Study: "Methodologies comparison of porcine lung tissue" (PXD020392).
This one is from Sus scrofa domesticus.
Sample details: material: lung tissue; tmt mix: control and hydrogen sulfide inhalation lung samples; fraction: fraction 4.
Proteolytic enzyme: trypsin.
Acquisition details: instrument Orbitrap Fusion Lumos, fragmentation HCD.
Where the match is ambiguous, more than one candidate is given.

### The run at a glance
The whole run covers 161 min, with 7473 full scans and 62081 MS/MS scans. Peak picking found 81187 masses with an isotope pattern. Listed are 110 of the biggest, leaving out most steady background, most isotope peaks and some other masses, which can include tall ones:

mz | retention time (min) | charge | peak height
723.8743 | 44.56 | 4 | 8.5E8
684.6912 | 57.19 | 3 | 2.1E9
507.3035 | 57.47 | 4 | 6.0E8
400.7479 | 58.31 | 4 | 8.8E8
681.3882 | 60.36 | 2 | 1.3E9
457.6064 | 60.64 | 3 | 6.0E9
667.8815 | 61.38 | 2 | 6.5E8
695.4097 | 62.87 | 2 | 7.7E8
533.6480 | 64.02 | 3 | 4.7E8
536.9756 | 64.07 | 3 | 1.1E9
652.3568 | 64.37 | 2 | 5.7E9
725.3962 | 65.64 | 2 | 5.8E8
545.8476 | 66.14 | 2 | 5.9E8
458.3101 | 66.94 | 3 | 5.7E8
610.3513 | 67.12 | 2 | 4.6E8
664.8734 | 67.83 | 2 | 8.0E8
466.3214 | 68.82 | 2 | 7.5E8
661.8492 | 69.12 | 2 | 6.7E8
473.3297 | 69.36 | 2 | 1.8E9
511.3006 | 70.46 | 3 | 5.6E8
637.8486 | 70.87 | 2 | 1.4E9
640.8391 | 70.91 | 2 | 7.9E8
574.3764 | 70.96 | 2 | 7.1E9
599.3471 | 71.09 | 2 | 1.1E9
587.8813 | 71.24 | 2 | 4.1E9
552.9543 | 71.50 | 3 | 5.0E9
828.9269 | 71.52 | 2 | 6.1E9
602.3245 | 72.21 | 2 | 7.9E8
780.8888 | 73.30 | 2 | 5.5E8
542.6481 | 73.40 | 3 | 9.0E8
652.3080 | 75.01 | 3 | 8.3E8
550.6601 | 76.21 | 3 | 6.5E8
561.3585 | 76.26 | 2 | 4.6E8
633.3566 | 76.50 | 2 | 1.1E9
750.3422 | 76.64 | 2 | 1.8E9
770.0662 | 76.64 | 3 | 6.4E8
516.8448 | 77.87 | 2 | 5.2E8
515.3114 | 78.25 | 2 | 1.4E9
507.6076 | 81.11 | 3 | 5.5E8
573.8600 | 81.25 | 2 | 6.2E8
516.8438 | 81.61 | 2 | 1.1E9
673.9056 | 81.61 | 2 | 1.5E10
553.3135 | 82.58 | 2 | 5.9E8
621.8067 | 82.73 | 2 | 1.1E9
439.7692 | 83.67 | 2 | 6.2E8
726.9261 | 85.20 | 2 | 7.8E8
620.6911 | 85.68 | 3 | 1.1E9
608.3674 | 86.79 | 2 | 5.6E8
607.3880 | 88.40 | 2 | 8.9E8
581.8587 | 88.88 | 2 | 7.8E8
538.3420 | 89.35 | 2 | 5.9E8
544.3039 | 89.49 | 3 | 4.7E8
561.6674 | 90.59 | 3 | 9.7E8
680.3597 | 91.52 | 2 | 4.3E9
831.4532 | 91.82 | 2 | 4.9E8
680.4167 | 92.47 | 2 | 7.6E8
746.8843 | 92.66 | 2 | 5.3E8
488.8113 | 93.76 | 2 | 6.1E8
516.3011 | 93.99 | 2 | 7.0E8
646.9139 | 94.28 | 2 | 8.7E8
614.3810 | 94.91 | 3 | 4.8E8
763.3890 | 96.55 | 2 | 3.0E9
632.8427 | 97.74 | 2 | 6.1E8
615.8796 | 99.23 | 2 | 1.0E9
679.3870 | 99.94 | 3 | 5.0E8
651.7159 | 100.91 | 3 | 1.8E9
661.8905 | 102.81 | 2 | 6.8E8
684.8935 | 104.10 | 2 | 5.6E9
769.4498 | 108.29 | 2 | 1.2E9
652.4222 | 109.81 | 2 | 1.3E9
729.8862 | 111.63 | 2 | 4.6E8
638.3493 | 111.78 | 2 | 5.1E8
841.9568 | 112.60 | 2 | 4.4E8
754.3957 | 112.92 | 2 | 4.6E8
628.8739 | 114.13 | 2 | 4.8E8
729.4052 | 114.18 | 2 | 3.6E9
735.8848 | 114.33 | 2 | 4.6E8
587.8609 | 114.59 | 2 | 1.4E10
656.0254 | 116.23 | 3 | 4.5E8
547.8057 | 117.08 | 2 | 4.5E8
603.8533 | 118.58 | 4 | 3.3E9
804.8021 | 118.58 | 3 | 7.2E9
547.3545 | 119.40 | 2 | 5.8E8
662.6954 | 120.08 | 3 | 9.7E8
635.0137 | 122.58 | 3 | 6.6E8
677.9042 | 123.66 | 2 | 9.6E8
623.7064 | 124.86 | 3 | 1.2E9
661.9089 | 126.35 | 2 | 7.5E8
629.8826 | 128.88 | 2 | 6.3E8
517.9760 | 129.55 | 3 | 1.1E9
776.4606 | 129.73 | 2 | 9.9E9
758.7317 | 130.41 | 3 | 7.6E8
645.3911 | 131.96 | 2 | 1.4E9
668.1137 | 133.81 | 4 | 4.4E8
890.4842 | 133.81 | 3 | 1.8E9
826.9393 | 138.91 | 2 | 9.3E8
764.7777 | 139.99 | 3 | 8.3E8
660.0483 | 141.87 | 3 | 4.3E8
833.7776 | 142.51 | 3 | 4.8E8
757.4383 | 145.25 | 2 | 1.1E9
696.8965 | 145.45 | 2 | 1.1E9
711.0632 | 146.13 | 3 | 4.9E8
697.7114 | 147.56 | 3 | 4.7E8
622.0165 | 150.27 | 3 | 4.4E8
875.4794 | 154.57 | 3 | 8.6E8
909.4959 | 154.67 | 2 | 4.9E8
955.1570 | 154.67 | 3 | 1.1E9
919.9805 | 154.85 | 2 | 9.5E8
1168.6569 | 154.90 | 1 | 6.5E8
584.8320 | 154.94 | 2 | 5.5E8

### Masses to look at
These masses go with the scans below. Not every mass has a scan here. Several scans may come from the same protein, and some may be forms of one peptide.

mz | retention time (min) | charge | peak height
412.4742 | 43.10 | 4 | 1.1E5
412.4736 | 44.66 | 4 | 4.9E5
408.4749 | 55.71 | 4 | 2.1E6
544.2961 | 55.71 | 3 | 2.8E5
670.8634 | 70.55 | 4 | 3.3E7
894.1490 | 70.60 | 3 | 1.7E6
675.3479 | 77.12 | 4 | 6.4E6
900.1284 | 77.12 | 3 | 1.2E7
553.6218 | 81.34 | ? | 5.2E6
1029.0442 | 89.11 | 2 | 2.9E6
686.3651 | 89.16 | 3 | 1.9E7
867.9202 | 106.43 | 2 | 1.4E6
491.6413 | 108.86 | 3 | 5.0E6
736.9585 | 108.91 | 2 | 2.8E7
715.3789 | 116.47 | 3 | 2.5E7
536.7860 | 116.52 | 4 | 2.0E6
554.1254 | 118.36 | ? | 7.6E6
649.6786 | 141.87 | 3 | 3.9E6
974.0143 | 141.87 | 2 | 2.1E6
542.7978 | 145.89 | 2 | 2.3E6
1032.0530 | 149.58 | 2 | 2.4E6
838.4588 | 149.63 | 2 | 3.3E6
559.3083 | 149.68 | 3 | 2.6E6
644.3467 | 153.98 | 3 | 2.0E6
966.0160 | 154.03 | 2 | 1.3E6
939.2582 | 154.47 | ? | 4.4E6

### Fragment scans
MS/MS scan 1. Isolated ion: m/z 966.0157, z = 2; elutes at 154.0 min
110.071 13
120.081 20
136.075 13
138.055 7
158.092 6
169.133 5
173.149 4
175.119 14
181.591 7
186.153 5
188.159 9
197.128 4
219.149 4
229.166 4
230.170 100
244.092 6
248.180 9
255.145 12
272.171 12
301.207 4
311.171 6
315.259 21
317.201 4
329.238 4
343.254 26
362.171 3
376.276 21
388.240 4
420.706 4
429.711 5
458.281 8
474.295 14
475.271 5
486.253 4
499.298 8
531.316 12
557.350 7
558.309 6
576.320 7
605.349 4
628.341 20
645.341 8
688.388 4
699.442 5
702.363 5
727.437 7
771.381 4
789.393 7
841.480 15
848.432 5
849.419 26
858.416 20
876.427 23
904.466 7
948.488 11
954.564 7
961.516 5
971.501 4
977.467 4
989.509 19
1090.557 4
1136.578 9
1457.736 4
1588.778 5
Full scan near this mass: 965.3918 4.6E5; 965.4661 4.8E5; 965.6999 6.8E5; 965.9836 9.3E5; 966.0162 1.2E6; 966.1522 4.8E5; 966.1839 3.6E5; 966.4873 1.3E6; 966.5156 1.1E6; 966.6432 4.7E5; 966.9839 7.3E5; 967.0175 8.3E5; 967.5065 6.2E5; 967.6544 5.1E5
Call: [TMT6plex]-LMGPVNLFSDENIPR (0.99)
Source protein: MYB binding protein 1a (A0A8D1LAM9)
Ion assignments: {"120.081": "imm. F", "158.092": "y1-NH3", "175.119": "y1", "230.170": "intact tag", "255.145": "y2-NH3", "272.171": "y2", "311.171": "internal PVN", "315.259": "a1", "343.254": "b1", "474.295": "b2", "499.298": "y4", "531.316": "b3", "628.341": "y5", "699.442": "a5", "727.437": "b5", "841.480": "b6", "954.564": "b7", "977.467": "y8", "1090.557": "y9", "1457.736": "y13", "1588.778": "y14"}

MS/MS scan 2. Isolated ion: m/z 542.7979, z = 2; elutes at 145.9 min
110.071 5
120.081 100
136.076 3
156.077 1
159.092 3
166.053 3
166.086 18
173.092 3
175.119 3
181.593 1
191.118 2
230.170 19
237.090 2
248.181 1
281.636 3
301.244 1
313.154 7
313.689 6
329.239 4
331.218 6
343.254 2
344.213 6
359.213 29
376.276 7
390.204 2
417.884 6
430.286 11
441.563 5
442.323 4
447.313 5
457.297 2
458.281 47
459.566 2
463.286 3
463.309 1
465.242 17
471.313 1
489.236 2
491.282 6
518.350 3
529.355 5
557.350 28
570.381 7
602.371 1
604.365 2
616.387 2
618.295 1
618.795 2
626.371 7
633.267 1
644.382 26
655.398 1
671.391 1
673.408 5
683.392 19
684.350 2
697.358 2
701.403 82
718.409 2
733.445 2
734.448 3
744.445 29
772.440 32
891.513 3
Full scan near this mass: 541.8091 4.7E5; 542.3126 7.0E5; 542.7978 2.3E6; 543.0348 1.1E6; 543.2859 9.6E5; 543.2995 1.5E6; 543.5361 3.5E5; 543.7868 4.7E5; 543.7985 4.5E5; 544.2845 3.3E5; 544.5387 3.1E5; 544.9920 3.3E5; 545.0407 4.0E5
Call: [TMT6plex]-EVVSGAFF (0.99)
Source protein: MYB binding protein 1a (A0A8D1LAM9)
Ion assignments: {"120.081": "imm. F", "166.086": "y1", "230.170": "intact tag", "313.154": "y2", "331.218": "a1", "359.213": "b1", "430.286": "a2", "458.281": "b2", "529.355": "a3", "557.350": "b3", "616.387": "a4", "626.371": "b4-H2O", "644.382": "b4", "673.408": "a5", "683.392": "b5-H2O", "701.403": "b5", "744.445": "a6", "772.440": "b6"}

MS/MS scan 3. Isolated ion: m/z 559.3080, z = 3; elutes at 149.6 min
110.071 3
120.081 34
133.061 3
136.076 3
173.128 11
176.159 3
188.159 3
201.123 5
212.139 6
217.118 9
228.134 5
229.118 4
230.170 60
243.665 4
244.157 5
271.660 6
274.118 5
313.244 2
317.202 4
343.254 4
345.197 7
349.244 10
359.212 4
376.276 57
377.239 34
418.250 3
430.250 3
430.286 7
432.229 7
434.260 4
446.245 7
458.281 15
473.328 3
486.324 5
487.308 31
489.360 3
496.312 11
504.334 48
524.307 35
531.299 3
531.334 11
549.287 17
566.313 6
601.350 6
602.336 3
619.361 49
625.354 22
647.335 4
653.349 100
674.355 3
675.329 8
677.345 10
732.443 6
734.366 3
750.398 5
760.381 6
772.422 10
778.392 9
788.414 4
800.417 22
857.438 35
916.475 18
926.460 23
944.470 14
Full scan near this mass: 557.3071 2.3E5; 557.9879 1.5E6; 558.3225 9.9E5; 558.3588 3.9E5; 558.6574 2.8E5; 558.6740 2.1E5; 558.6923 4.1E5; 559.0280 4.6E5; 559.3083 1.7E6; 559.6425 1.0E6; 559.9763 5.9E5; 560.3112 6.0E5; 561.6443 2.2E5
Call: [TMT6plex]-FFEFGSLDQK[TMT6plex] (0.99)
Source protein: Pumilio RNA binding family member 2 (PUM2, A0A4X1U4M4)
Ion assignments: {"120.081": "imm. F", "173.128": "internal SL-CO", "201.123": "internal SL", "229.118": "internal LD", "230.170": "intact tag", "244.157": "y2-NH3(2+)", "349.244": "a1", "376.276": "y1", "377.239": "b1", "486.324": "y2-H2O", "487.308": "y2-NH3", "496.312": "a2", "504.334": "y2", "524.307": "b2", "601.350": "y3-H2O", "602.336": "y3-NH3", "619.361": "y3", "625.354": "a3", "653.349": "b3", "732.443": "y4", "772.422": "a4", "800.417": "b4", "857.438": "b5", "916.475": "a6", "926.460": "b6-H2O", "944.470": "b6"}

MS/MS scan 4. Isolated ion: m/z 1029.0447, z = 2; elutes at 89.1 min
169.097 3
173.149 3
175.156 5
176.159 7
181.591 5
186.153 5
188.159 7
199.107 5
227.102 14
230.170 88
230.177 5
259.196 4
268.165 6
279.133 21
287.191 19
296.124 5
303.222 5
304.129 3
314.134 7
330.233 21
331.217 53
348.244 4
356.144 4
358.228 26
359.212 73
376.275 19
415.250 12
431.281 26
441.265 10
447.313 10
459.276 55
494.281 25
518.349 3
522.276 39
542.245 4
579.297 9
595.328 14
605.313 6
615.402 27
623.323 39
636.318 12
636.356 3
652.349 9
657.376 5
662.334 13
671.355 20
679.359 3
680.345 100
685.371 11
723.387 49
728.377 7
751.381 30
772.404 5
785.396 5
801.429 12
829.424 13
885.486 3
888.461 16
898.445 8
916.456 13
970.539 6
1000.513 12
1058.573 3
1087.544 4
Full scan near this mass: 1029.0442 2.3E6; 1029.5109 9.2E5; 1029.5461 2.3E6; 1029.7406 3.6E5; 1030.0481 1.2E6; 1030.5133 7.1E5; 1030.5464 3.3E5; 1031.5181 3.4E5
Call: [TMT6plex]-GATPESLDSPEEPAAK[TMT6plex] (0.99)
Source protein: MYB binding protein 1a (A0A8D1LAM9)
Ion assignments: {"230.170": "intact tag", "259.196": "a1", "287.191": "b1", "296.124": "internal PES-H2O", "314.134": "internal PES", "330.233": "a2", "356.144": "internal PEE", "358.228": "b2", "376.275": "y1", "431.281": "a3", "441.265": "b3-H2O", "447.313": "y2", "459.276": "b3", "518.349": "y3", "542.245": "internal PESLD", "615.402": "y4", "657.376": "a5", "685.371": "b5", "751.381": "y12(2+)", "772.404": "b6", "885.486": "b7", "970.539": "y7", "1000.513": "b8", "1087.544": "b9"}

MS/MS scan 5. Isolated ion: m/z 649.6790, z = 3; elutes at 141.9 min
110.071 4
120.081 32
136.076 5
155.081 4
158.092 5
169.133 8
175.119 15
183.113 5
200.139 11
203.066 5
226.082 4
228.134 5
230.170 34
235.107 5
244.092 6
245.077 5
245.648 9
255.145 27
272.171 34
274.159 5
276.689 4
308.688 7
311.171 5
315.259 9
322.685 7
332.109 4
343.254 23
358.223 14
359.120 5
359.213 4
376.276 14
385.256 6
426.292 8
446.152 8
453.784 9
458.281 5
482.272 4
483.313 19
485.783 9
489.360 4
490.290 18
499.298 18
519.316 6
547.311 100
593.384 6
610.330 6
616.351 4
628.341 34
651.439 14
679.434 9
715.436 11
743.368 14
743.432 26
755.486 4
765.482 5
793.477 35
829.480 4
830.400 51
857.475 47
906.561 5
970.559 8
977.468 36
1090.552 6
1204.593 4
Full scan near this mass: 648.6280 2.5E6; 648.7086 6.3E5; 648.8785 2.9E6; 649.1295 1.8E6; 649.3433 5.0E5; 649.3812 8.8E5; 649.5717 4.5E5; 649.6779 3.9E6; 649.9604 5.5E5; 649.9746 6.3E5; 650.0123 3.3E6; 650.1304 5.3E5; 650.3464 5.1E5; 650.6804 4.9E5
Compared with scan 1, the neutral mass is about 16.00 Da heavier. The peaks in common include that scan's b1, y1, y2, y4, y5, y8 and y9. Moved by the same mass: that scan's b2 to 490.290, b3 to 547.311, b5 to 743.432, b6 to 857.475, b7 to 970.559.
Call: [TMT6plex]-LM[Oxidation]GPVNLFSDENIPR (0.99)
Source protein: MYB binding protein 1a (A0A8D1LAM9)
Ion assignments: {"120.081": "imm. F", "155.081": "internal GP", "158.092": "y1-NH3", "175.119": "y1", "200.139": "internal NL-CO", "203.066": "internal SD", "226.082": "internal EN-H2O", "228.134": "internal NL", "230.170": "intact tag", "235.107": "internal FS", "244.092": "internal EN", "245.077": "internal DE", "255.145": "y2-NH3", "272.171": "y2", "311.171": "internal PVN", "315.259": "a1", "332.109": "internal SDE", "343.254": "b1", "359.120": "internal DEN", "385.256": "y3", "426.292": "b2-CH4SO", "446.152": "internal SDEN", "482.272": "y4-NH3", "483.313": "b3-CH4SO", "490.290": "b2", "499.298": "y4", "519.316": "a3", "547.311": "b3", "610.330": "y5-H2O", "628.341": "y5", "679.434": "b5-CH4SO", "715.436": "a5", "743.368": "y6", "743.432": "b5", "793.477": "b6-CH4SO", "829.480": "a6", "830.400": "y7", "857.475": "b6", "906.561": "b7-CH4SO", "970.559": "b7", "977.468": "y8", "1090.552": "y9", "1204.593": "y10"}

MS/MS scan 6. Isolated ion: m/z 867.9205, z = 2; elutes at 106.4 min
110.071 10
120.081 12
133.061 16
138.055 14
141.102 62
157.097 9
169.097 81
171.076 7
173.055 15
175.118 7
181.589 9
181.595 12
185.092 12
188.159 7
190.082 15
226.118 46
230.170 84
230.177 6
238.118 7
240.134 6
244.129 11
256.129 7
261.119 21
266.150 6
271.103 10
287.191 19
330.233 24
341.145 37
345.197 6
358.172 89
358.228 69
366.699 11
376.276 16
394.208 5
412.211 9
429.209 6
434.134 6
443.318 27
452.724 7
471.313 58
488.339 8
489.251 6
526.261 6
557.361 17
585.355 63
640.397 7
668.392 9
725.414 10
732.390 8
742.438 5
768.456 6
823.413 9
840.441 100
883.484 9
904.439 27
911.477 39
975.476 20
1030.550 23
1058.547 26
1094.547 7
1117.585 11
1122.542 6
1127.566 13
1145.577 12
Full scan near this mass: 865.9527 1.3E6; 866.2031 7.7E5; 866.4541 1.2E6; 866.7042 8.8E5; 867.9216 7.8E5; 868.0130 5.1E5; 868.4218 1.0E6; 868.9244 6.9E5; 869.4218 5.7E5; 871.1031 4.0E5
Call: unidentified

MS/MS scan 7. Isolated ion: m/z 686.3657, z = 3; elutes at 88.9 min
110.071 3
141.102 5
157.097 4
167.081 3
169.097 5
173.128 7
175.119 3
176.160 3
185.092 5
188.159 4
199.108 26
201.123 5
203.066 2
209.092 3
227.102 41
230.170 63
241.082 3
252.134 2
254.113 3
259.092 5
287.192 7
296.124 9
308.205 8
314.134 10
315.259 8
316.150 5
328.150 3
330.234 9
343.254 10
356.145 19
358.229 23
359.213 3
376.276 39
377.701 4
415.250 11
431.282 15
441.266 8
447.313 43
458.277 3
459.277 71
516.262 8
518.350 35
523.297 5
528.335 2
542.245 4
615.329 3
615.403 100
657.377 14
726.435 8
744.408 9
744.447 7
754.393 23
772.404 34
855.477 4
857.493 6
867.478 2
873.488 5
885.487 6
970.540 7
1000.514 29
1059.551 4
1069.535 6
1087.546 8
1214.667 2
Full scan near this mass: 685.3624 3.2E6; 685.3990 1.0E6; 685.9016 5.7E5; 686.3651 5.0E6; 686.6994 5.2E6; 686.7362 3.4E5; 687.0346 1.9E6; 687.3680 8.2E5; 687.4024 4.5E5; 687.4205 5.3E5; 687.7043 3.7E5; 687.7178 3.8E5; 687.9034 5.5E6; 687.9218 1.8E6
Same neutral mass as scan 4, in a different charge state and at about the same time. Shared peaks include that scan's b7, b8, b9, y1, y2, y3, y4 and y7.
Call: [TMT6plex]-GATPESLDSPEEPAAK[TMT6plex] (0.99)
Source protein: MYB binding protein 1a (A0A8D1LAM9)
Ion assignments: {"141.102": "internal PA-CO", "157.097": "internal SP-CO", "167.081": "internal SP-H2O", "169.097": "internal PA", "173.128": "internal SL-CO", "185.092": "internal SP", "199.108": "internal TP", "201.123": "internal SL", "203.066": "internal DS", "209.092": "internal PE-H2O", "227.102": "internal PE", "230.170": "intact tag", "241.082": "internal EE-H2O", "259.092": "internal EE", "287.192": "b1", "296.124": "internal PES-H2O", "308.205": "y4(2+)", "314.134": "internal PES", "316.150": "internal SLD", "328.150": "internal TPE", "330.234": "a2", "356.145": "internal PEE", "358.229": "b2", "376.276": "y1", "431.282": "a3", "441.266": "b3-H2O", "447.313": "y2", "459.277": "b3", "518.350": "y3", "542.245": "internal PESLD", "615.403": "y4", "726.435": "y5-H2O", "744.408": "a6", "744.447": "y5", "754.393": "b6-H2O", "772.404": "b6", "855.477": "y6-H2O", "857.493": "a7", "867.478": "b7-H2O", "873.488": "y6", "885.487": "b7", "970.540": "y7", "1000.514": "b8", "1059.551": "a9", "1069.535": "b9-H2O", "1087.546": "b9"}

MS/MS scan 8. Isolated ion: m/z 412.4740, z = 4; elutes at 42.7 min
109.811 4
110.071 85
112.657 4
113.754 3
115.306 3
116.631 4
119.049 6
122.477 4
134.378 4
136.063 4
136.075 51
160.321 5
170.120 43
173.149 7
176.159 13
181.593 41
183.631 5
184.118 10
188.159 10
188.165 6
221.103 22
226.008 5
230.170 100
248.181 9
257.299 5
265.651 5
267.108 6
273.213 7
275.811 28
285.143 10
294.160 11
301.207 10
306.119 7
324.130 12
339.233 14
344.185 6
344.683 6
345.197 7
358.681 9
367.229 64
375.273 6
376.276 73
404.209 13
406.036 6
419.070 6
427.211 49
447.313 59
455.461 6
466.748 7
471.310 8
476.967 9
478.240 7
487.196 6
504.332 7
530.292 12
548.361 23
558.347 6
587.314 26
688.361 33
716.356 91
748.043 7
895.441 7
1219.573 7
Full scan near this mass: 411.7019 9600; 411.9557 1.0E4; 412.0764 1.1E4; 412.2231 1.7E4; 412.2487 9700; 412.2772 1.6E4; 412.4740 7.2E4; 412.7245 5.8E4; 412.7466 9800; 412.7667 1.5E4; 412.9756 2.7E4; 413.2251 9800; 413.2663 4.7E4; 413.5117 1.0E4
Call: [TMT6plex]-HYGEHM[Oxidation]VTAK[TMT6plex] (0.99)
Source protein: MYB binding protein 1a (A0A8D1LAM9)
Ion assignments: {"110.071": "imm. H", "136.075": "imm. Y", "184.118": "b1(2+)", "230.170": "intact tag", "265.651": "b2(2+)", "267.108": "internal EH", "285.143": "b5(3+)", "294.160": "b3(2+)", "306.119": "internal GEH-H2O", "324.130": "internal GEH", "339.233": "a1", "358.681": "b4(2+)", "367.229": "b1", "376.276": "y1", "427.211": "b5(2+)", "447.313": "y2", "487.196": "internal YGEH", "530.292": "b2", "548.361": "y3", "587.314": "b3", "688.361": "a4", "716.356": "b4"}

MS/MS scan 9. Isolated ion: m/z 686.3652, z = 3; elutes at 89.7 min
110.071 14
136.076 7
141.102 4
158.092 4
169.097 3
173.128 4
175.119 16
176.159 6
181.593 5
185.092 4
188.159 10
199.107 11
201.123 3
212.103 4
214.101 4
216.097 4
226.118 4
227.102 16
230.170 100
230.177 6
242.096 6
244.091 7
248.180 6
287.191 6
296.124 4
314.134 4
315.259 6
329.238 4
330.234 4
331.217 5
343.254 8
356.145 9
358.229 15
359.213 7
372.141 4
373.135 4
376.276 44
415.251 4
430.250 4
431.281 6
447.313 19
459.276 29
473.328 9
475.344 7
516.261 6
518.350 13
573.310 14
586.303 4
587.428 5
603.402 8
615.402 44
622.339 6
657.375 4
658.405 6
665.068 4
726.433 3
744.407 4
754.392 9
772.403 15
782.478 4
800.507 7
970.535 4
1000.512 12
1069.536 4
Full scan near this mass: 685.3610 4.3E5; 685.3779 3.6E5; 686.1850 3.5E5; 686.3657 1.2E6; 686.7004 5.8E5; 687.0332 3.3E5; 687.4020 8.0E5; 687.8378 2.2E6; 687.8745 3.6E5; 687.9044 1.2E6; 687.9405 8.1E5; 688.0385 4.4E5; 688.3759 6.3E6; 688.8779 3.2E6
The same neutral mass as scan 4, in a different charge state. Shared peaks include scan 4's b3, b6, b8, y1, y2, y3, y4 and y7.
Call: [TMT6plex]-GATPESLDSPEEPAAK[TMT6plex] (0.99)
Source protein: MYB binding protein 1a (A0A8D1LAM9)
Ion assignments: {"230.170": "intact tag", "287.191": "b1", "296.124": "internal PES-H2O", "314.134": "internal PES", "330.234": "a2", "356.145": "internal PEE", "358.229": "b2", "376.276": "y1", "431.281": "a3", "447.313": "y2", "459.276": "b3", "518.350": "y3", "615.402": "y4", "726.433": "y5-H2O", "744.407": "a6", "754.392": "b6-H2O", "772.403": "b6", "970.535": "y7", "1000.512": "b8", "1069.536": "b9-H2O"}

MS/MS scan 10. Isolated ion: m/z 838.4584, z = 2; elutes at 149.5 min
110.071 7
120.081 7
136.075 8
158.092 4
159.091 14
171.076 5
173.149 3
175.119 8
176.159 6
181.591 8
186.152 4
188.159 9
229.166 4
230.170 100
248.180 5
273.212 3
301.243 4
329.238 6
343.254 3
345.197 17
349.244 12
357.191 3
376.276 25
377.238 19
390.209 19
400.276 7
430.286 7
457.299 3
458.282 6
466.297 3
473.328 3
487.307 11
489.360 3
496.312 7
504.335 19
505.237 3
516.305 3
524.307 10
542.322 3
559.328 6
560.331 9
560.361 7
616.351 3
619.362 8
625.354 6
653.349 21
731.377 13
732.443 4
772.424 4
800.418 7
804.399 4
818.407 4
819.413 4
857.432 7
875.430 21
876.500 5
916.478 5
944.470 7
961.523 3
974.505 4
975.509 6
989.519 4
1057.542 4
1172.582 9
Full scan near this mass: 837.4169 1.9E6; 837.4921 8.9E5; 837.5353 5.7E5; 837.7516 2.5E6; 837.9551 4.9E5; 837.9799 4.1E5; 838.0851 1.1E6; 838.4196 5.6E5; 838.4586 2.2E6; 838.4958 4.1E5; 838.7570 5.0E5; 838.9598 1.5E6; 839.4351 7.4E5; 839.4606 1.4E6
Same neutral mass as scan 3, in a different charge state and at about the same time. The peaks in common include scan 3's b3, b4, b5, b6, y1, y2, y3 and y4.
Call: [TMT6plex]-FFEFGSLDQK[TMT6plex] (0.99)
Source protein: Pumilio RNA binding family member 2 (PUM2, A0A4X1U4M4)
Ion assignments: {"120.081": "imm. F", "230.170": "intact tag", "349.244": "a1", "376.276": "y1", "377.238": "b1", "487.307": "y2-NH3", "496.312": "a2", "504.335": "y2", "524.307": "b2", "619.362": "y3", "625.354": "a3", "653.349": "b3", "732.443": "y4", "772.424": "a4", "800.418": "b4", "857.432": "b5", "876.500": "y6", "916.478": "a6", "944.470": "b6", "1172.582": "b8"}

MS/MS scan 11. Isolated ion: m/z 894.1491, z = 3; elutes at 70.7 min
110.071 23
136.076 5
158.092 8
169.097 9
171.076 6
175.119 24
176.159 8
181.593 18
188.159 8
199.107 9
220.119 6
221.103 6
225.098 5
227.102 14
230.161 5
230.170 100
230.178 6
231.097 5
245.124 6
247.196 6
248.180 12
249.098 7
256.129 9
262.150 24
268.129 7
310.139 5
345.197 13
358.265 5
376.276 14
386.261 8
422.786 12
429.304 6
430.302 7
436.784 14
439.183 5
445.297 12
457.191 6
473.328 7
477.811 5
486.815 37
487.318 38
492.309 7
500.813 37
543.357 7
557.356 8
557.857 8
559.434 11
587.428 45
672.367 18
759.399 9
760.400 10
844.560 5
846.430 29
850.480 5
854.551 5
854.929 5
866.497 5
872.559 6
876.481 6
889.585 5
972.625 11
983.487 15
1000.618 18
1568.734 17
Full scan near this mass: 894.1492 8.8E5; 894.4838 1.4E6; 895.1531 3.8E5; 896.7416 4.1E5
Call: [TMT6plex]-K[TMT6plex]PTSQIPETEQHSSPALESR (0.99)
Source protein: MYB binding protein 1a (A0A8D1LAM9)
Ion assignments: {"110.071": "imm. H", "158.092": "y1-NH3", "175.119": "y1", "230.170": "intact tag", "245.124": "y2-NH3", "256.129": "internal SPA", "262.150": "y2", "436.784": "b4(2+)", "457.191": "internal PETE", "500.813": "b5(2+)", "557.356": "b6(2+)", "557.857": "b6(2+) M+1", "559.434": "a1", "587.428": "b1", "672.367": "y6", "759.399": "y7", "844.560": "a4", "846.430": "y8", "854.551": "b4-H2O", "872.559": "b4", "972.625": "a5", "983.487": "y9", "1000.618": "b5"}

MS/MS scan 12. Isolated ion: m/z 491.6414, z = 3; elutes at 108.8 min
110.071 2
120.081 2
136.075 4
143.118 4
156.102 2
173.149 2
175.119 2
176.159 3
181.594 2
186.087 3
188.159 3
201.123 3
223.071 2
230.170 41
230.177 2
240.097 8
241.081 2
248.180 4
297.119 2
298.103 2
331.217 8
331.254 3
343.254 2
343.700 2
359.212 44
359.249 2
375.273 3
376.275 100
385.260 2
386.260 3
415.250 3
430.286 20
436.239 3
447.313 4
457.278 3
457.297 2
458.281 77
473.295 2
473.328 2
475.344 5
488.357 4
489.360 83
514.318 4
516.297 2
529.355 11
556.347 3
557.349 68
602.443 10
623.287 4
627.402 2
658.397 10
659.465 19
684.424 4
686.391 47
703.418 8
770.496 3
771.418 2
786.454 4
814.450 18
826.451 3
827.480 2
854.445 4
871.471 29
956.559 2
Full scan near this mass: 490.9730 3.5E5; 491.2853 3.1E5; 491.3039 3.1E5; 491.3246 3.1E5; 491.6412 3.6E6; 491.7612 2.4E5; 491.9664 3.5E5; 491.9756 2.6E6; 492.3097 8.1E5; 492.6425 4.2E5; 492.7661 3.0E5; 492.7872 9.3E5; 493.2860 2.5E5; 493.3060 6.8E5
Call: [TMT6plex]-EVVEQGLLK[TMT6plex] (0.99)
Source protein: MYB binding protein 1a (A0A8D1LAM9)
Ion assignments: {"186.087": "internal QG", "230.170": "intact tag", "331.217": "a1", "359.212": "b1", "359.249": "y1-NH3", "376.275": "y1", "430.286": "a2", "458.281": "b2", "489.360": "y2", "529.355": "a3", "557.349": "b3", "602.443": "y3", "658.397": "a4", "659.465": "y4", "686.391": "b4", "770.496": "y5-NH3", "786.454": "a5", "814.450": "b5", "854.445": "b6-NH3", "871.471": "b6"}

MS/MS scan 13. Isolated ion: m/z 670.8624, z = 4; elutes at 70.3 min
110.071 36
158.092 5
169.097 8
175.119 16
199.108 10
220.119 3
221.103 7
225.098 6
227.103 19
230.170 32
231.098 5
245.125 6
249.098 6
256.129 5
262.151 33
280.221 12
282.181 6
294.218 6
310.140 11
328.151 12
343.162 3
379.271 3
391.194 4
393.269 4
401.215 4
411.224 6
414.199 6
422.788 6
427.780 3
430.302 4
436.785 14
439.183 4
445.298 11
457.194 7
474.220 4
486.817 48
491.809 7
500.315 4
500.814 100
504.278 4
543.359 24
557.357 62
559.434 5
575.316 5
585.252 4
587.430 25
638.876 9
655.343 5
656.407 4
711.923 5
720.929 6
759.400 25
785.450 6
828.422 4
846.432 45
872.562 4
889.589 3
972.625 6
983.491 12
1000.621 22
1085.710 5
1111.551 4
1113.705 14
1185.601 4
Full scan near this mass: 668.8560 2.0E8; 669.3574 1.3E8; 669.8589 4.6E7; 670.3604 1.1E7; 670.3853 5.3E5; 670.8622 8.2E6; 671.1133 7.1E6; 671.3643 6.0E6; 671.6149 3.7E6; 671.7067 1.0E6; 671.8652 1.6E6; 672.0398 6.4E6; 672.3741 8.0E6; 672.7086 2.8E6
The same neutral mass as scan 11, in a different charge state and at about the same time. The peaks in common include scan 11's b5, b5(2+), b6(2+), y1, y2, y7, y8 and y9.
Call: [TMT6plex]-K[TMT6plex]PTSQIPETEQHSSPALESR (0.99)
Source protein: MYB binding protein 1a (A0A8D1LAM9)
Ion assignments: {"110.071": "imm. H", "158.092": "y1-NH3", "169.097": "internal PA", "175.119": "y1", "199.108": "internal PT", "225.098": "internal HS", "227.103": "internal PE", "230.170": "intact tag", "231.098": "internal ET", "245.125": "y2-NH3", "256.129": "internal SPA", "262.151": "y2", "282.181": "internal PAL", "294.218": "b1(2+)", "310.140": "internal PET-H2O", "328.151": "internal PET", "343.162": "internal SSPA", "391.194": "y3", "393.269": "b3(2+)", "411.224": "internal PALE", "414.199": "y11(3+)", "427.780": "b4-H2O(2+)", "436.785": "b4(2+)", "457.194": "internal PETE", "491.809": "b5-H2O(2+)", "500.814": "b5(2+)", "504.278": "y4", "557.357": "b6(2+)", "559.434": "a1", "575.316": "y5", "585.252": "internal PETEQ", "587.430": "b1", "655.343": "y6-NH3", "711.923": "b9-H2O(2+)", "720.929": "b9(2+)", "759.400": "y7", "785.450": "b10(2+)", "828.422": "y8-H2O", "846.432": "y8", "872.562": "b4", "972.625": "a5", "983.491": "y9", "1000.621": "b5", "1085.710": "a6", "1111.551": "y10", "1113.705": "b6"}

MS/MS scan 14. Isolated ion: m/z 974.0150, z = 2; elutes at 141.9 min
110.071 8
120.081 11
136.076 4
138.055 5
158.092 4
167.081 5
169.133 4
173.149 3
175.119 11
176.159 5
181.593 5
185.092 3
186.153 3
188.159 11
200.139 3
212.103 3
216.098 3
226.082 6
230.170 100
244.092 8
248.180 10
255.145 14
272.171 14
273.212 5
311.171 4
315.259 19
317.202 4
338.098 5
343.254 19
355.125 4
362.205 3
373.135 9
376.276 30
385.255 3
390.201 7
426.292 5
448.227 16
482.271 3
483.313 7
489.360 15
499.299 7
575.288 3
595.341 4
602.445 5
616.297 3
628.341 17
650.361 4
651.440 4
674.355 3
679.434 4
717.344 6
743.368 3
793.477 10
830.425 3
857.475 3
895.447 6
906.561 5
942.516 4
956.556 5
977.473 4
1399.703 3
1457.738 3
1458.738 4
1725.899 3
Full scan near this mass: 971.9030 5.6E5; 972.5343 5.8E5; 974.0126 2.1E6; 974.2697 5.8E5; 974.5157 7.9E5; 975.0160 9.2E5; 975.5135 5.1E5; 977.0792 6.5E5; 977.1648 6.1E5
Same neutral mass as scan 5, in a different charge state and at about the same time. Shared peaks include that scan's b6, y1, y2, y3, y4, y5, y6 and y8.
Call: [TMT6plex]-LM[Oxidation]GPVNLFSDENIPR (0.99)
Source protein: MYB binding protein 1a (A0A8D1LAM9)
Ion assignments: {"120.081": "imm. F", "158.092": "y1-NH3", "175.119": "y1", "230.170": "intact tag", "255.145": "y2-NH3", "272.171": "y2", "311.171": "internal PVN", "315.259": "a1", "343.254": "b1", "385.255": "y3", "426.292": "b2-CH4SO", "482.271": "y4-NH3", "483.313": "b3-CH4SO", "499.299": "y4", "628.341": "y5", "679.434": "b5-CH4SO", "743.368": "y6", "793.477": "b6-CH4SO", "857.475": "b6", "906.561": "b7-CH4SO", "977.473": "y8", "1457.738": "y13", "1458.738": "y13 M+1"}

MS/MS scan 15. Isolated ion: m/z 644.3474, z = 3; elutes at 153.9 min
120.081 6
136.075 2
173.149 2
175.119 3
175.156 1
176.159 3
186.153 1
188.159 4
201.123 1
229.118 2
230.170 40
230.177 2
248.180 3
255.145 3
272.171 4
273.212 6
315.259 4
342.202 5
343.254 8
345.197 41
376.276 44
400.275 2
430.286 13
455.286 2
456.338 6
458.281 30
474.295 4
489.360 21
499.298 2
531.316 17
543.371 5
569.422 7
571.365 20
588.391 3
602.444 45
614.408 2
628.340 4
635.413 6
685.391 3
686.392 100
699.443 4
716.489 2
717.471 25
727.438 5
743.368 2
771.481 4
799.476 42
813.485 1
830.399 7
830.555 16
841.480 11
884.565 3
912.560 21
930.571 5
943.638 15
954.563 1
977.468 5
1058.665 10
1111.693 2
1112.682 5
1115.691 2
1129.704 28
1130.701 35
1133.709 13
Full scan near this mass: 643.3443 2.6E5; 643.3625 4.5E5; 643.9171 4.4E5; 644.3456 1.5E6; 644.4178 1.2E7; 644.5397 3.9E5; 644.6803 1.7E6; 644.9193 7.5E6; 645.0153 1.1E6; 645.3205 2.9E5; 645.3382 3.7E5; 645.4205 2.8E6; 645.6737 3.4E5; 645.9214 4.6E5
Same neutral mass as scan 1, in a different charge state and at about the same time. The peaks in common include that scan's b5, b6, b7, y1, y2, y4, y5 and y8.
Call: [TMT6plex]-LMGPVNLFSDENIPR (0.90)
Source protein: MYB binding protein 1a (A0A8D1LAM9)
Ion assignments: {"120.081": "imm. F", "175.119": "y1", "230.170": "intact tag", "255.145": "y2-NH3", "272.171": "y2", "315.259": "a1", "343.254": "b1", "474.295": "b2", "499.298": "y4", "531.316": "b3", "628.340": "y5", "699.443": "a5", "727.438": "b5", "743.368": "y6", "813.485": "a6", "830.399": "y7", "841.480": "b6", "954.563": "b7", "977.468": "y8"}

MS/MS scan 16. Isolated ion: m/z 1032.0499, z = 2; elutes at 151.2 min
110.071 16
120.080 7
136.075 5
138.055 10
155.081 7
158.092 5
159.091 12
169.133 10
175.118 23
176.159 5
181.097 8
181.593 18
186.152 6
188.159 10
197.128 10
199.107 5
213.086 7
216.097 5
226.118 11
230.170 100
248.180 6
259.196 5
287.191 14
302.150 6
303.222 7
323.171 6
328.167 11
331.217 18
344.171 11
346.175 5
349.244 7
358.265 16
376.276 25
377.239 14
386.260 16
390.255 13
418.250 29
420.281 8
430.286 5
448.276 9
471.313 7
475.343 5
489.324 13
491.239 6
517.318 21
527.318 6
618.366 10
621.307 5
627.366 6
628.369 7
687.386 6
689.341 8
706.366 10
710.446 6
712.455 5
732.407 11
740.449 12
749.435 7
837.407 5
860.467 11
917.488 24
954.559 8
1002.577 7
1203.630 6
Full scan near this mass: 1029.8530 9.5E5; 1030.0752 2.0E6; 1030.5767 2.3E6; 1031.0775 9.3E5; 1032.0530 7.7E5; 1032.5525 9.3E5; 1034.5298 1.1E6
Call: [TMT6plex]-TSVTNQGLPVMPTFWR (0.99)
Source protein: MYB binding protein 1a (A0A8D1LAM9)
Ion assignments: {"120.080": "imm. F", "158.092": "y1-NH3", "159.091": "imm. W", "175.118": "y1", "230.170": "intact tag", "303.222": "a1", "328.167": "internal PVM", "331.217": "b1", "344.171": "y2-NH3", "346.175": "internal PTF", "390.255": "a2", "418.250": "b2", "489.324": "a3", "491.239": "y3-NH3", "517.318": "b3", "618.366": "b4", "689.341": "y5-NH3", "706.366": "y5", "732.407": "b5", "837.407": "y6", "860.467": "b6", "917.488": "b7", "1203.630": "y10"}

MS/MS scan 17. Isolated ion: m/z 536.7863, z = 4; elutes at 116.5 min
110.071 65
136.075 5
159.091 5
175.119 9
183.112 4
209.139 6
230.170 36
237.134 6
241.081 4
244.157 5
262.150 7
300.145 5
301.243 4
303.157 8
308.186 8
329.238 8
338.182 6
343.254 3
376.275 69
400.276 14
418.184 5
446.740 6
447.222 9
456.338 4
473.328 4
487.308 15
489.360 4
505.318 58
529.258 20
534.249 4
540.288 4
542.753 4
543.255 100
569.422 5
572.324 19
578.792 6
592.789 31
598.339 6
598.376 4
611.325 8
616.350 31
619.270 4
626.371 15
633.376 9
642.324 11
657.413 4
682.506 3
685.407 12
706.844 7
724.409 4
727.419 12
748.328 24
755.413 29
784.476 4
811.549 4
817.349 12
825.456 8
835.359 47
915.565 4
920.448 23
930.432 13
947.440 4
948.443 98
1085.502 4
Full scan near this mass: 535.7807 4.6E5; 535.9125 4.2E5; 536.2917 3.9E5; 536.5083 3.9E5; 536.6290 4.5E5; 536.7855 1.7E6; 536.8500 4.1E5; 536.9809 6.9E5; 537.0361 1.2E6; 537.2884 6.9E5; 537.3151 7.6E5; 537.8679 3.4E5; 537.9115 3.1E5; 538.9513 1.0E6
Call: [TMT6plex]-GC[Carbamidomethyl]WDSIHVVEVQEK[TMT6plex] (0.99)
Source protein: F-actin-capping protein subunit beta (CAPZB, A0PFK7)
Ion assignments: {"110.071": "imm. H", "159.091": "imm. W", "209.139": "internal HV-CO", "230.170": "intact tag", "237.134": "internal HV", "244.157": "y2-H2O(2+)", "308.186": "y3-H2O(2+)", "338.182": "internal SIH", "376.275": "y1", "447.222": "b2", "487.308": "y2-H2O", "505.318": "y2", "534.249": "b7-H2O(2+)", "543.255": "b7(2+)", "592.789": "b8(2+)", "616.350": "y3-NH3", "633.376": "y3", "642.324": "b9(2+)", "706.844": "b10(2+)", "748.328": "b4", "817.349": "b5-H2O", "835.359": "b5", "920.448": "a6", "930.432": "b6-H2O", "948.443": "b6", "1085.502": "b7"}

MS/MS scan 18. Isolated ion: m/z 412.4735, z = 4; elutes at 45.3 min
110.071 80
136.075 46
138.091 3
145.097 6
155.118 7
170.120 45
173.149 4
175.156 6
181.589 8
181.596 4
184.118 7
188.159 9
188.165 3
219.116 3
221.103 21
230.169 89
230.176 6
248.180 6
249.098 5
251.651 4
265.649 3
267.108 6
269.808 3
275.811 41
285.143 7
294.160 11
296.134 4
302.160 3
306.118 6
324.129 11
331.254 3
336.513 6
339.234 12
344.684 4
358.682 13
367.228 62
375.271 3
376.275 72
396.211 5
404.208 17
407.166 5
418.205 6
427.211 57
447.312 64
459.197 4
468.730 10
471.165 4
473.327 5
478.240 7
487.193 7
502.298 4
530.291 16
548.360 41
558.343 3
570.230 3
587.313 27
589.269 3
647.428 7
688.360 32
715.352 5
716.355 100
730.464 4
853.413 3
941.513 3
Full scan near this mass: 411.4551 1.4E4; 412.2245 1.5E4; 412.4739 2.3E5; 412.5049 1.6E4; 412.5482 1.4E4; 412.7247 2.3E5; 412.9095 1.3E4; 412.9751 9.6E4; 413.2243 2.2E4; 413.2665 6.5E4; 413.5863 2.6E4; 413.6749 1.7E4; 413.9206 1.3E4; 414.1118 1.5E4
The same precursor as scan 8, but 3 min later. Recurring here: that scan's b3(2+), b4, b4(2+), b5(2+), b5(3+), y1, y2 and y3.
Call: [TMT6plex]-HYGEHM[Oxidation]VTAK[TMT6plex] (0.99)
Source protein: MYB binding protein 1a (A0A8D1LAM9)
Ion assignments: {"110.071": "imm. H", "136.075": "imm. Y", "184.118": "b1(2+)", "230.169": "intact tag", "249.098": "internal EH-H2O", "265.649": "b2(2+)", "267.108": "internal EH", "285.143": "b5(3+)", "294.160": "b3(2+)", "306.118": "internal GEH-H2O", "324.129": "internal GEH", "339.234": "a1", "358.682": "b4(2+)", "367.228": "b1", "376.275": "y1", "418.205": "b5-H2O(2+)", "427.211": "b5(2+)", "447.312": "y2", "471.165": "internal GEHM[Oxidation]", "487.193": "internal YGEH", "502.298": "a2", "530.291": "b2", "548.360": "y3", "587.313": "b3", "647.428": "y4", "688.360": "a4", "716.355": "b4", "730.464": "y5-CH4SO", "853.413": "b5"}

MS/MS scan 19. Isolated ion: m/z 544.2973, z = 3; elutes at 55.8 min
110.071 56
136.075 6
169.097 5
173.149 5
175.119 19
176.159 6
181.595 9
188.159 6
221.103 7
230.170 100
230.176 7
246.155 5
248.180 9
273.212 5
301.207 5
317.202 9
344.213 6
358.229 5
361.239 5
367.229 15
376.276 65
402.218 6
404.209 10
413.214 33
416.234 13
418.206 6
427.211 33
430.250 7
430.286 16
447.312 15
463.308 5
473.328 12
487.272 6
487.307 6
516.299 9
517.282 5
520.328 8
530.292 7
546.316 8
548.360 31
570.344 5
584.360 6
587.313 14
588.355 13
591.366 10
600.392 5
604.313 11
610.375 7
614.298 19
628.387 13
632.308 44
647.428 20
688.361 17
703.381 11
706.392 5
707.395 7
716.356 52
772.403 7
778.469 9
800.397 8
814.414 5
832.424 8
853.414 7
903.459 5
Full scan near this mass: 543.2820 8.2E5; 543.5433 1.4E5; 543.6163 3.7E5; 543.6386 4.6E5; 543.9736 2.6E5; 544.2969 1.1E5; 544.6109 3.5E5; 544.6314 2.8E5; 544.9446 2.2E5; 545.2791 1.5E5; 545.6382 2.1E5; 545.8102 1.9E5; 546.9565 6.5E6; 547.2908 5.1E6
Compared with scan 18, this peptide measures about 15.99 Da lighter. The peaks in common include scan 18's b3, b4, b5, b5(2+), y1, y2, y3 and y4.
Call: [TMT6plex]-HYGEHMVTAK[TMT6plex] (0.99)
Source protein: MYB binding protein 1a (A0A8D1LAM9)
Ion assignments: {"110.071": "imm. H", "136.075": "imm. Y", "230.170": "intact tag", "367.229": "b1", "376.276": "y1", "418.206": "b5-H2O(2+)", "427.211": "b5(2+)", "430.286": "y2-NH3", "447.312": "y2", "530.292": "b2", "548.360": "y3", "587.313": "b3", "647.428": "y4", "688.361": "a4", "716.356": "b4", "778.469": "y5", "853.414": "b5"}
Another precursor seems to contribute: [TMT6plex]-SLPTHSADAGSK[TMT6plex] (3+, m/z 543.64): y2 463.308, y3 520.328, y4 591.366, b4 628.387, y5 706.392

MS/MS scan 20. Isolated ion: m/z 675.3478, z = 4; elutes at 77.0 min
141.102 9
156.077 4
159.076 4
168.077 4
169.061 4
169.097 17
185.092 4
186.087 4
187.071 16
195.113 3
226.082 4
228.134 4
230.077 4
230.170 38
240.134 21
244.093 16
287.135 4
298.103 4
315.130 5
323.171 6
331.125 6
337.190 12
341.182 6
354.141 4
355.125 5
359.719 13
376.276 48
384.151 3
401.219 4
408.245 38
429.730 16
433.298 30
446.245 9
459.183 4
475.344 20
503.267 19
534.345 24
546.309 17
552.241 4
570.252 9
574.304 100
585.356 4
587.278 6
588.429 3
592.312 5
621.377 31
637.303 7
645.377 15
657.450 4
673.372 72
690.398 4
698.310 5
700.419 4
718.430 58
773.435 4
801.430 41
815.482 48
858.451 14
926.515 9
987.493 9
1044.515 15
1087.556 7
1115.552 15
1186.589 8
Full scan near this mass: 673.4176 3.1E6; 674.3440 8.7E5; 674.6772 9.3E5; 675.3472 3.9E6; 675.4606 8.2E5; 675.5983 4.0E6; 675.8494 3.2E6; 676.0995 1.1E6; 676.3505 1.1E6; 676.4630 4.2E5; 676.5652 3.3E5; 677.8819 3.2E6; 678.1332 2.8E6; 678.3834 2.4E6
Call: [TMT6plex]-SEGAVQGEGAAPAATGGDQPPSTGK[TMT6plex] (0.99)
Source protein: MYB binding protein 1a (A0A8D1LAM9)
Ion assignments: {"141.102": "internal AP-CO", "159.076": "internal TG", "169.061": "internal EG-H2O", "169.097": "internal AP", "185.092": "internal PS", "186.087": "internal QG", "187.071": "internal EG", "195.113": "internal PP", "228.134": "internal VQ", "230.077": "internal GGD", "230.170": "intact tag", "240.134": "internal AAP", "244.093": "internal DQ", "287.135": "internal ATGG", "315.130": "internal QGE", "323.171": "internal QPP", "331.125": "internal TGGD", "341.182": "internal PAAT", "359.719": "y5(2+)", "376.276": "y1", "408.245": "y6(2+)", "433.298": "y2", "446.245": "b2", "503.267": "b3", "534.345": "y3", "546.309": "a4", "574.304": "b4", "621.377": "y4", "645.377": "a5", "673.372": "b5", "700.419": "y5-H2O", "718.430": "y5", "773.435": "a6", "801.430": "b6", "815.482": "y6", "858.451": "b7", "926.515": "y7-NH3", "987.493": "b8", "1044.515": "b9", "1087.556": "a10", "1115.552": "b10", "1186.589": "b11"}

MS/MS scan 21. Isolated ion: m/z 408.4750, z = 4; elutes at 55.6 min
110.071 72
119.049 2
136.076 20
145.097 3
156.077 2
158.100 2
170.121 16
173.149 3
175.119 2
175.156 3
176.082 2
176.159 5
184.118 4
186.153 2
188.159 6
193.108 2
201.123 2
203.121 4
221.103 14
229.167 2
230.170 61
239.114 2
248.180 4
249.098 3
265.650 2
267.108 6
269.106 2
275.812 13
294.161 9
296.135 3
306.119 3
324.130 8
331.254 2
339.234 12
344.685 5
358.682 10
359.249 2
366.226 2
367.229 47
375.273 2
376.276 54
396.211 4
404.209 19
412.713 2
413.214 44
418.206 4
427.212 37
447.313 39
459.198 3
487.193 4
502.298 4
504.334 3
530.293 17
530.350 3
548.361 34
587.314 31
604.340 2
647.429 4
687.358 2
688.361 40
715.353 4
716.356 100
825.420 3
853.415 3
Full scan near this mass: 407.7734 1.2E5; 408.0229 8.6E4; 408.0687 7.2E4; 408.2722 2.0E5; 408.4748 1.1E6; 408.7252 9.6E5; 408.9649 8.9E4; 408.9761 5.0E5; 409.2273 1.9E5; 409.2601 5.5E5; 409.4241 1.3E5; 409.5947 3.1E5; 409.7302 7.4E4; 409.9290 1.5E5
The same neutral mass as scan 19, at another charge and at about the same time. Recurring here: scan 19's b3, b4, b5, b5(2+), y1, y2, y3 and y4.
Call: [TMT6plex]-HYGEHMVTAK[TMT6plex] (0.99)
Source protein: MYB binding protein 1a (A0A8D1LAM9)
Ion assignments: {"110.071": "imm. H", "136.076": "imm. Y", "184.118": "b1(2+)", "201.123": "internal VT", "230.170": "intact tag", "239.114": "internal EH-CO", "249.098": "internal EH-H2O", "265.650": "b2(2+)", "267.108": "internal EH", "269.106": "internal HM", "294.161": "b3(2+)", "306.119": "internal GEH-H2O", "324.130": "internal GEH", "339.234": "a1", "358.682": "b4(2+)", "359.249": "y1-NH3", "367.229": "b1", "376.276": "y1", "418.206": "b5-H2O(2+)", "427.212": "b5(2+)", "447.313": "y2", "487.193": "internal YGEH", "502.298": "a2", "530.293": "b2", "530.350": "y3-H2O", "548.361": "y3", "587.314": "b3", "647.429": "y4", "688.361": "a4", "716.356": "b4", "825.420": "a5", "853.415": "b5"}

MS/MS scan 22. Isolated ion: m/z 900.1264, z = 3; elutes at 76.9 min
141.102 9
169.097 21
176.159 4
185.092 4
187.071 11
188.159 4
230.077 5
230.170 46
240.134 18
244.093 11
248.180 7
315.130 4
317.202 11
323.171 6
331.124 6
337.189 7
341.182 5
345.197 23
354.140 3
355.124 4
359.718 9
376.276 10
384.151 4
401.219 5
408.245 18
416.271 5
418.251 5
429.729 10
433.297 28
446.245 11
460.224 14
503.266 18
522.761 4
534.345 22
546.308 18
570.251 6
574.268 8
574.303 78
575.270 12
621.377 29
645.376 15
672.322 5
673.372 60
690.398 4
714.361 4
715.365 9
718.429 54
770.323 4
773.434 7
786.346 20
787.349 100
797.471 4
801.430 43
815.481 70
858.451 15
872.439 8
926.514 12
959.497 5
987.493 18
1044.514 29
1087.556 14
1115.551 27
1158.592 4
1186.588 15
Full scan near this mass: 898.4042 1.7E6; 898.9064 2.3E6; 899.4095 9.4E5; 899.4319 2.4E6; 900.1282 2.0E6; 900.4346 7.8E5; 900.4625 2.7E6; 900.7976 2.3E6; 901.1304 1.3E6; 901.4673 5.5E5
The same neutral mass as scan 20, in a different charge state and at about the same time. Recurring here: that scan's y1, y2, y3, y4, y5, y5(2+), y6 and y6(2+).
Call: [TMT6plex]-SEGAVQGEGAAPAATGGDQPPSTGK[TMT6plex] (0.99)
Source protein: MYB binding protein 1a (A0A8D1LAM9)
Ion assignments: {"141.102": "internal AP-CO", "169.097": "internal AP", "185.092": "internal PS", "187.071": "internal EG", "230.077": "internal GGD", "230.170": "intact tag", "240.134": "internal AAP", "244.093": "internal DQ", "315.130": "internal QGE", "317.202": "b1", "323.171": "internal QPP", "331.124": "internal TGGD", "341.182": "internal PAAT", "359.718": "y5(2+)", "376.276": "y1", "408.245": "y6(2+)", "416.271": "y2-NH3", "418.251": "a2", "433.297": "y2", "446.245": "b2", "503.266": "b3", "534.345": "y3", "546.308": "a4", "574.303": "b4", "621.377": "y4", "645.376": "a5", "673.372": "b5", "718.429": "y5", "773.434": "a6", "797.471": "y6-H2O", "801.430": "b6", "815.481": "y6", "858.451": "b7", "926.514": "y7-NH3", "959.497": "a8", "987.493": "b8", "1044.514": "b9", "1087.556": "a10", "1115.551": "b10", "1158.592": "a11", "1186.588": "b11"}

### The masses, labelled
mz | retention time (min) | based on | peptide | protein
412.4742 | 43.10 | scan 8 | [TMT6plex]-HYGEHM[Oxidation]VTAK[TMT6plex] | MYB binding protein 1a (A0A8D1LAM9)
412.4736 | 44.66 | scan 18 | [TMT6plex]-HYGEHM[Oxidation]VTAK[TMT6plex] | MYB binding protein 1a (A0A8D1LAM9)
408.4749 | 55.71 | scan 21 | [TMT6plex]-HYGEHMVTAK[TMT6plex] | MYB binding protein 1a (A0A8D1LAM9)
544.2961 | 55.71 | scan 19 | [TMT6plex]-HYGEHMVTAK[TMT6plex] | MYB binding protein 1a (A0A8D1LAM9)
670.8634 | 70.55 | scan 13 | [TMT6plex]-K[TMT6plex]PTSQIPETEQHSSPALESR | MYB binding protein 1a (A0A8D1LAM9)
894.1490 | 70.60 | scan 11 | [TMT6plex]-K[TMT6plex]PTSQIPETEQHSSPALESR | MYB binding protein 1a (A0A8D1LAM9)
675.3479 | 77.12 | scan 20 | [TMT6plex]-SEGAVQGEGAAPAATGGDQPPSTGK[TMT6plex] | MYB binding protein 1a (A0A8D1LAM9)
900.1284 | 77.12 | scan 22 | [TMT6plex]-SEGAVQGEGAAPAATGGDQPPSTGK[TMT6plex] | MYB binding protein 1a (A0A8D1LAM9)
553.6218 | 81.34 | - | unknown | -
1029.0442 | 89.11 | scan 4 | [TMT6plex]-GATPESLDSPEEPAAK[TMT6plex] | MYB binding protein 1a (A0A8D1LAM9)
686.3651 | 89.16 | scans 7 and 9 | [TMT6plex]-GATPESLDSPEEPAAK[TMT6plex] | MYB binding protein 1a (A0A8D1LAM9)
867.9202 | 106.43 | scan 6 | unknown | -
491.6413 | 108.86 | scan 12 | [TMT6plex]-EVVEQGLLK[TMT6plex] | MYB binding protein 1a (A0A8D1LAM9)
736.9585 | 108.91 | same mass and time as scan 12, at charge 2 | [TMT6plex]-EVVEQGLLK[TMT6plex] | MYB binding protein 1a (A0A8D1LAM9)
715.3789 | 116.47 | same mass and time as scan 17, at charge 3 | [TMT6plex]-GC[Carbamidomethyl]WDSIHVVEVQEK[TMT6plex] | CAPZB
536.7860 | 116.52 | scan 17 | [TMT6plex]-GC[Carbamidomethyl]WDSIHVVEVQEK[TMT6plex] | CAPZB
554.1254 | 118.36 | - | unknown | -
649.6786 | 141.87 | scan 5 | [TMT6plex]-LM[Oxidation]GPVNLFSDENIPR | MYB binding protein 1a (A0A8D1LAM9)
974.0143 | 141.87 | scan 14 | [TMT6plex]-LM[Oxidation]GPVNLFSDENIPR | MYB binding protein 1a (A0A8D1LAM9)
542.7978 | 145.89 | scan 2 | [TMT6plex]-EVVSGAFF | MYB binding protein 1a (A0A8D1LAM9)
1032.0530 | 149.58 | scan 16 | [TMT6plex]-TSVTNQGLPVMPTFWR | MYB binding protein 1a (A0A8D1LAM9)
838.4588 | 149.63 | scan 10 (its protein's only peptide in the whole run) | [TMT6plex]-FFEFGSLDQK[TMT6plex] | PUM2 (rests on one peptide)
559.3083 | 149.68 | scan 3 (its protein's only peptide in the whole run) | [TMT6plex]-FFEFGSLDQK[TMT6plex] | PUM2 (rests on one peptide)
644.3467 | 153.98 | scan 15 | [TMT6plex]-LMGPVNLFSDENIPR | MYB binding protein 1a (A0A8D1LAM9)
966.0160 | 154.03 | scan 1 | [TMT6plex]-LMGPVNLFSDENIPR | MYB binding protein 1a (A0A8D1LAM9)
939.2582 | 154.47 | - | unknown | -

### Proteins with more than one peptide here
- Scans 1, 2, 4, 5, 7, 8, 9, 11, 12, 13, 14, 15, 16, 18, 19, 20, 21 and 22: 8 peptides of MYB binding protein 1a (A0A8D1LAM9). These scans cover residues 236-250, 291-299, 336-345, 382-397, 493-512, 515-522, 1342-1366 and 1578-1593 of its 1647 residues.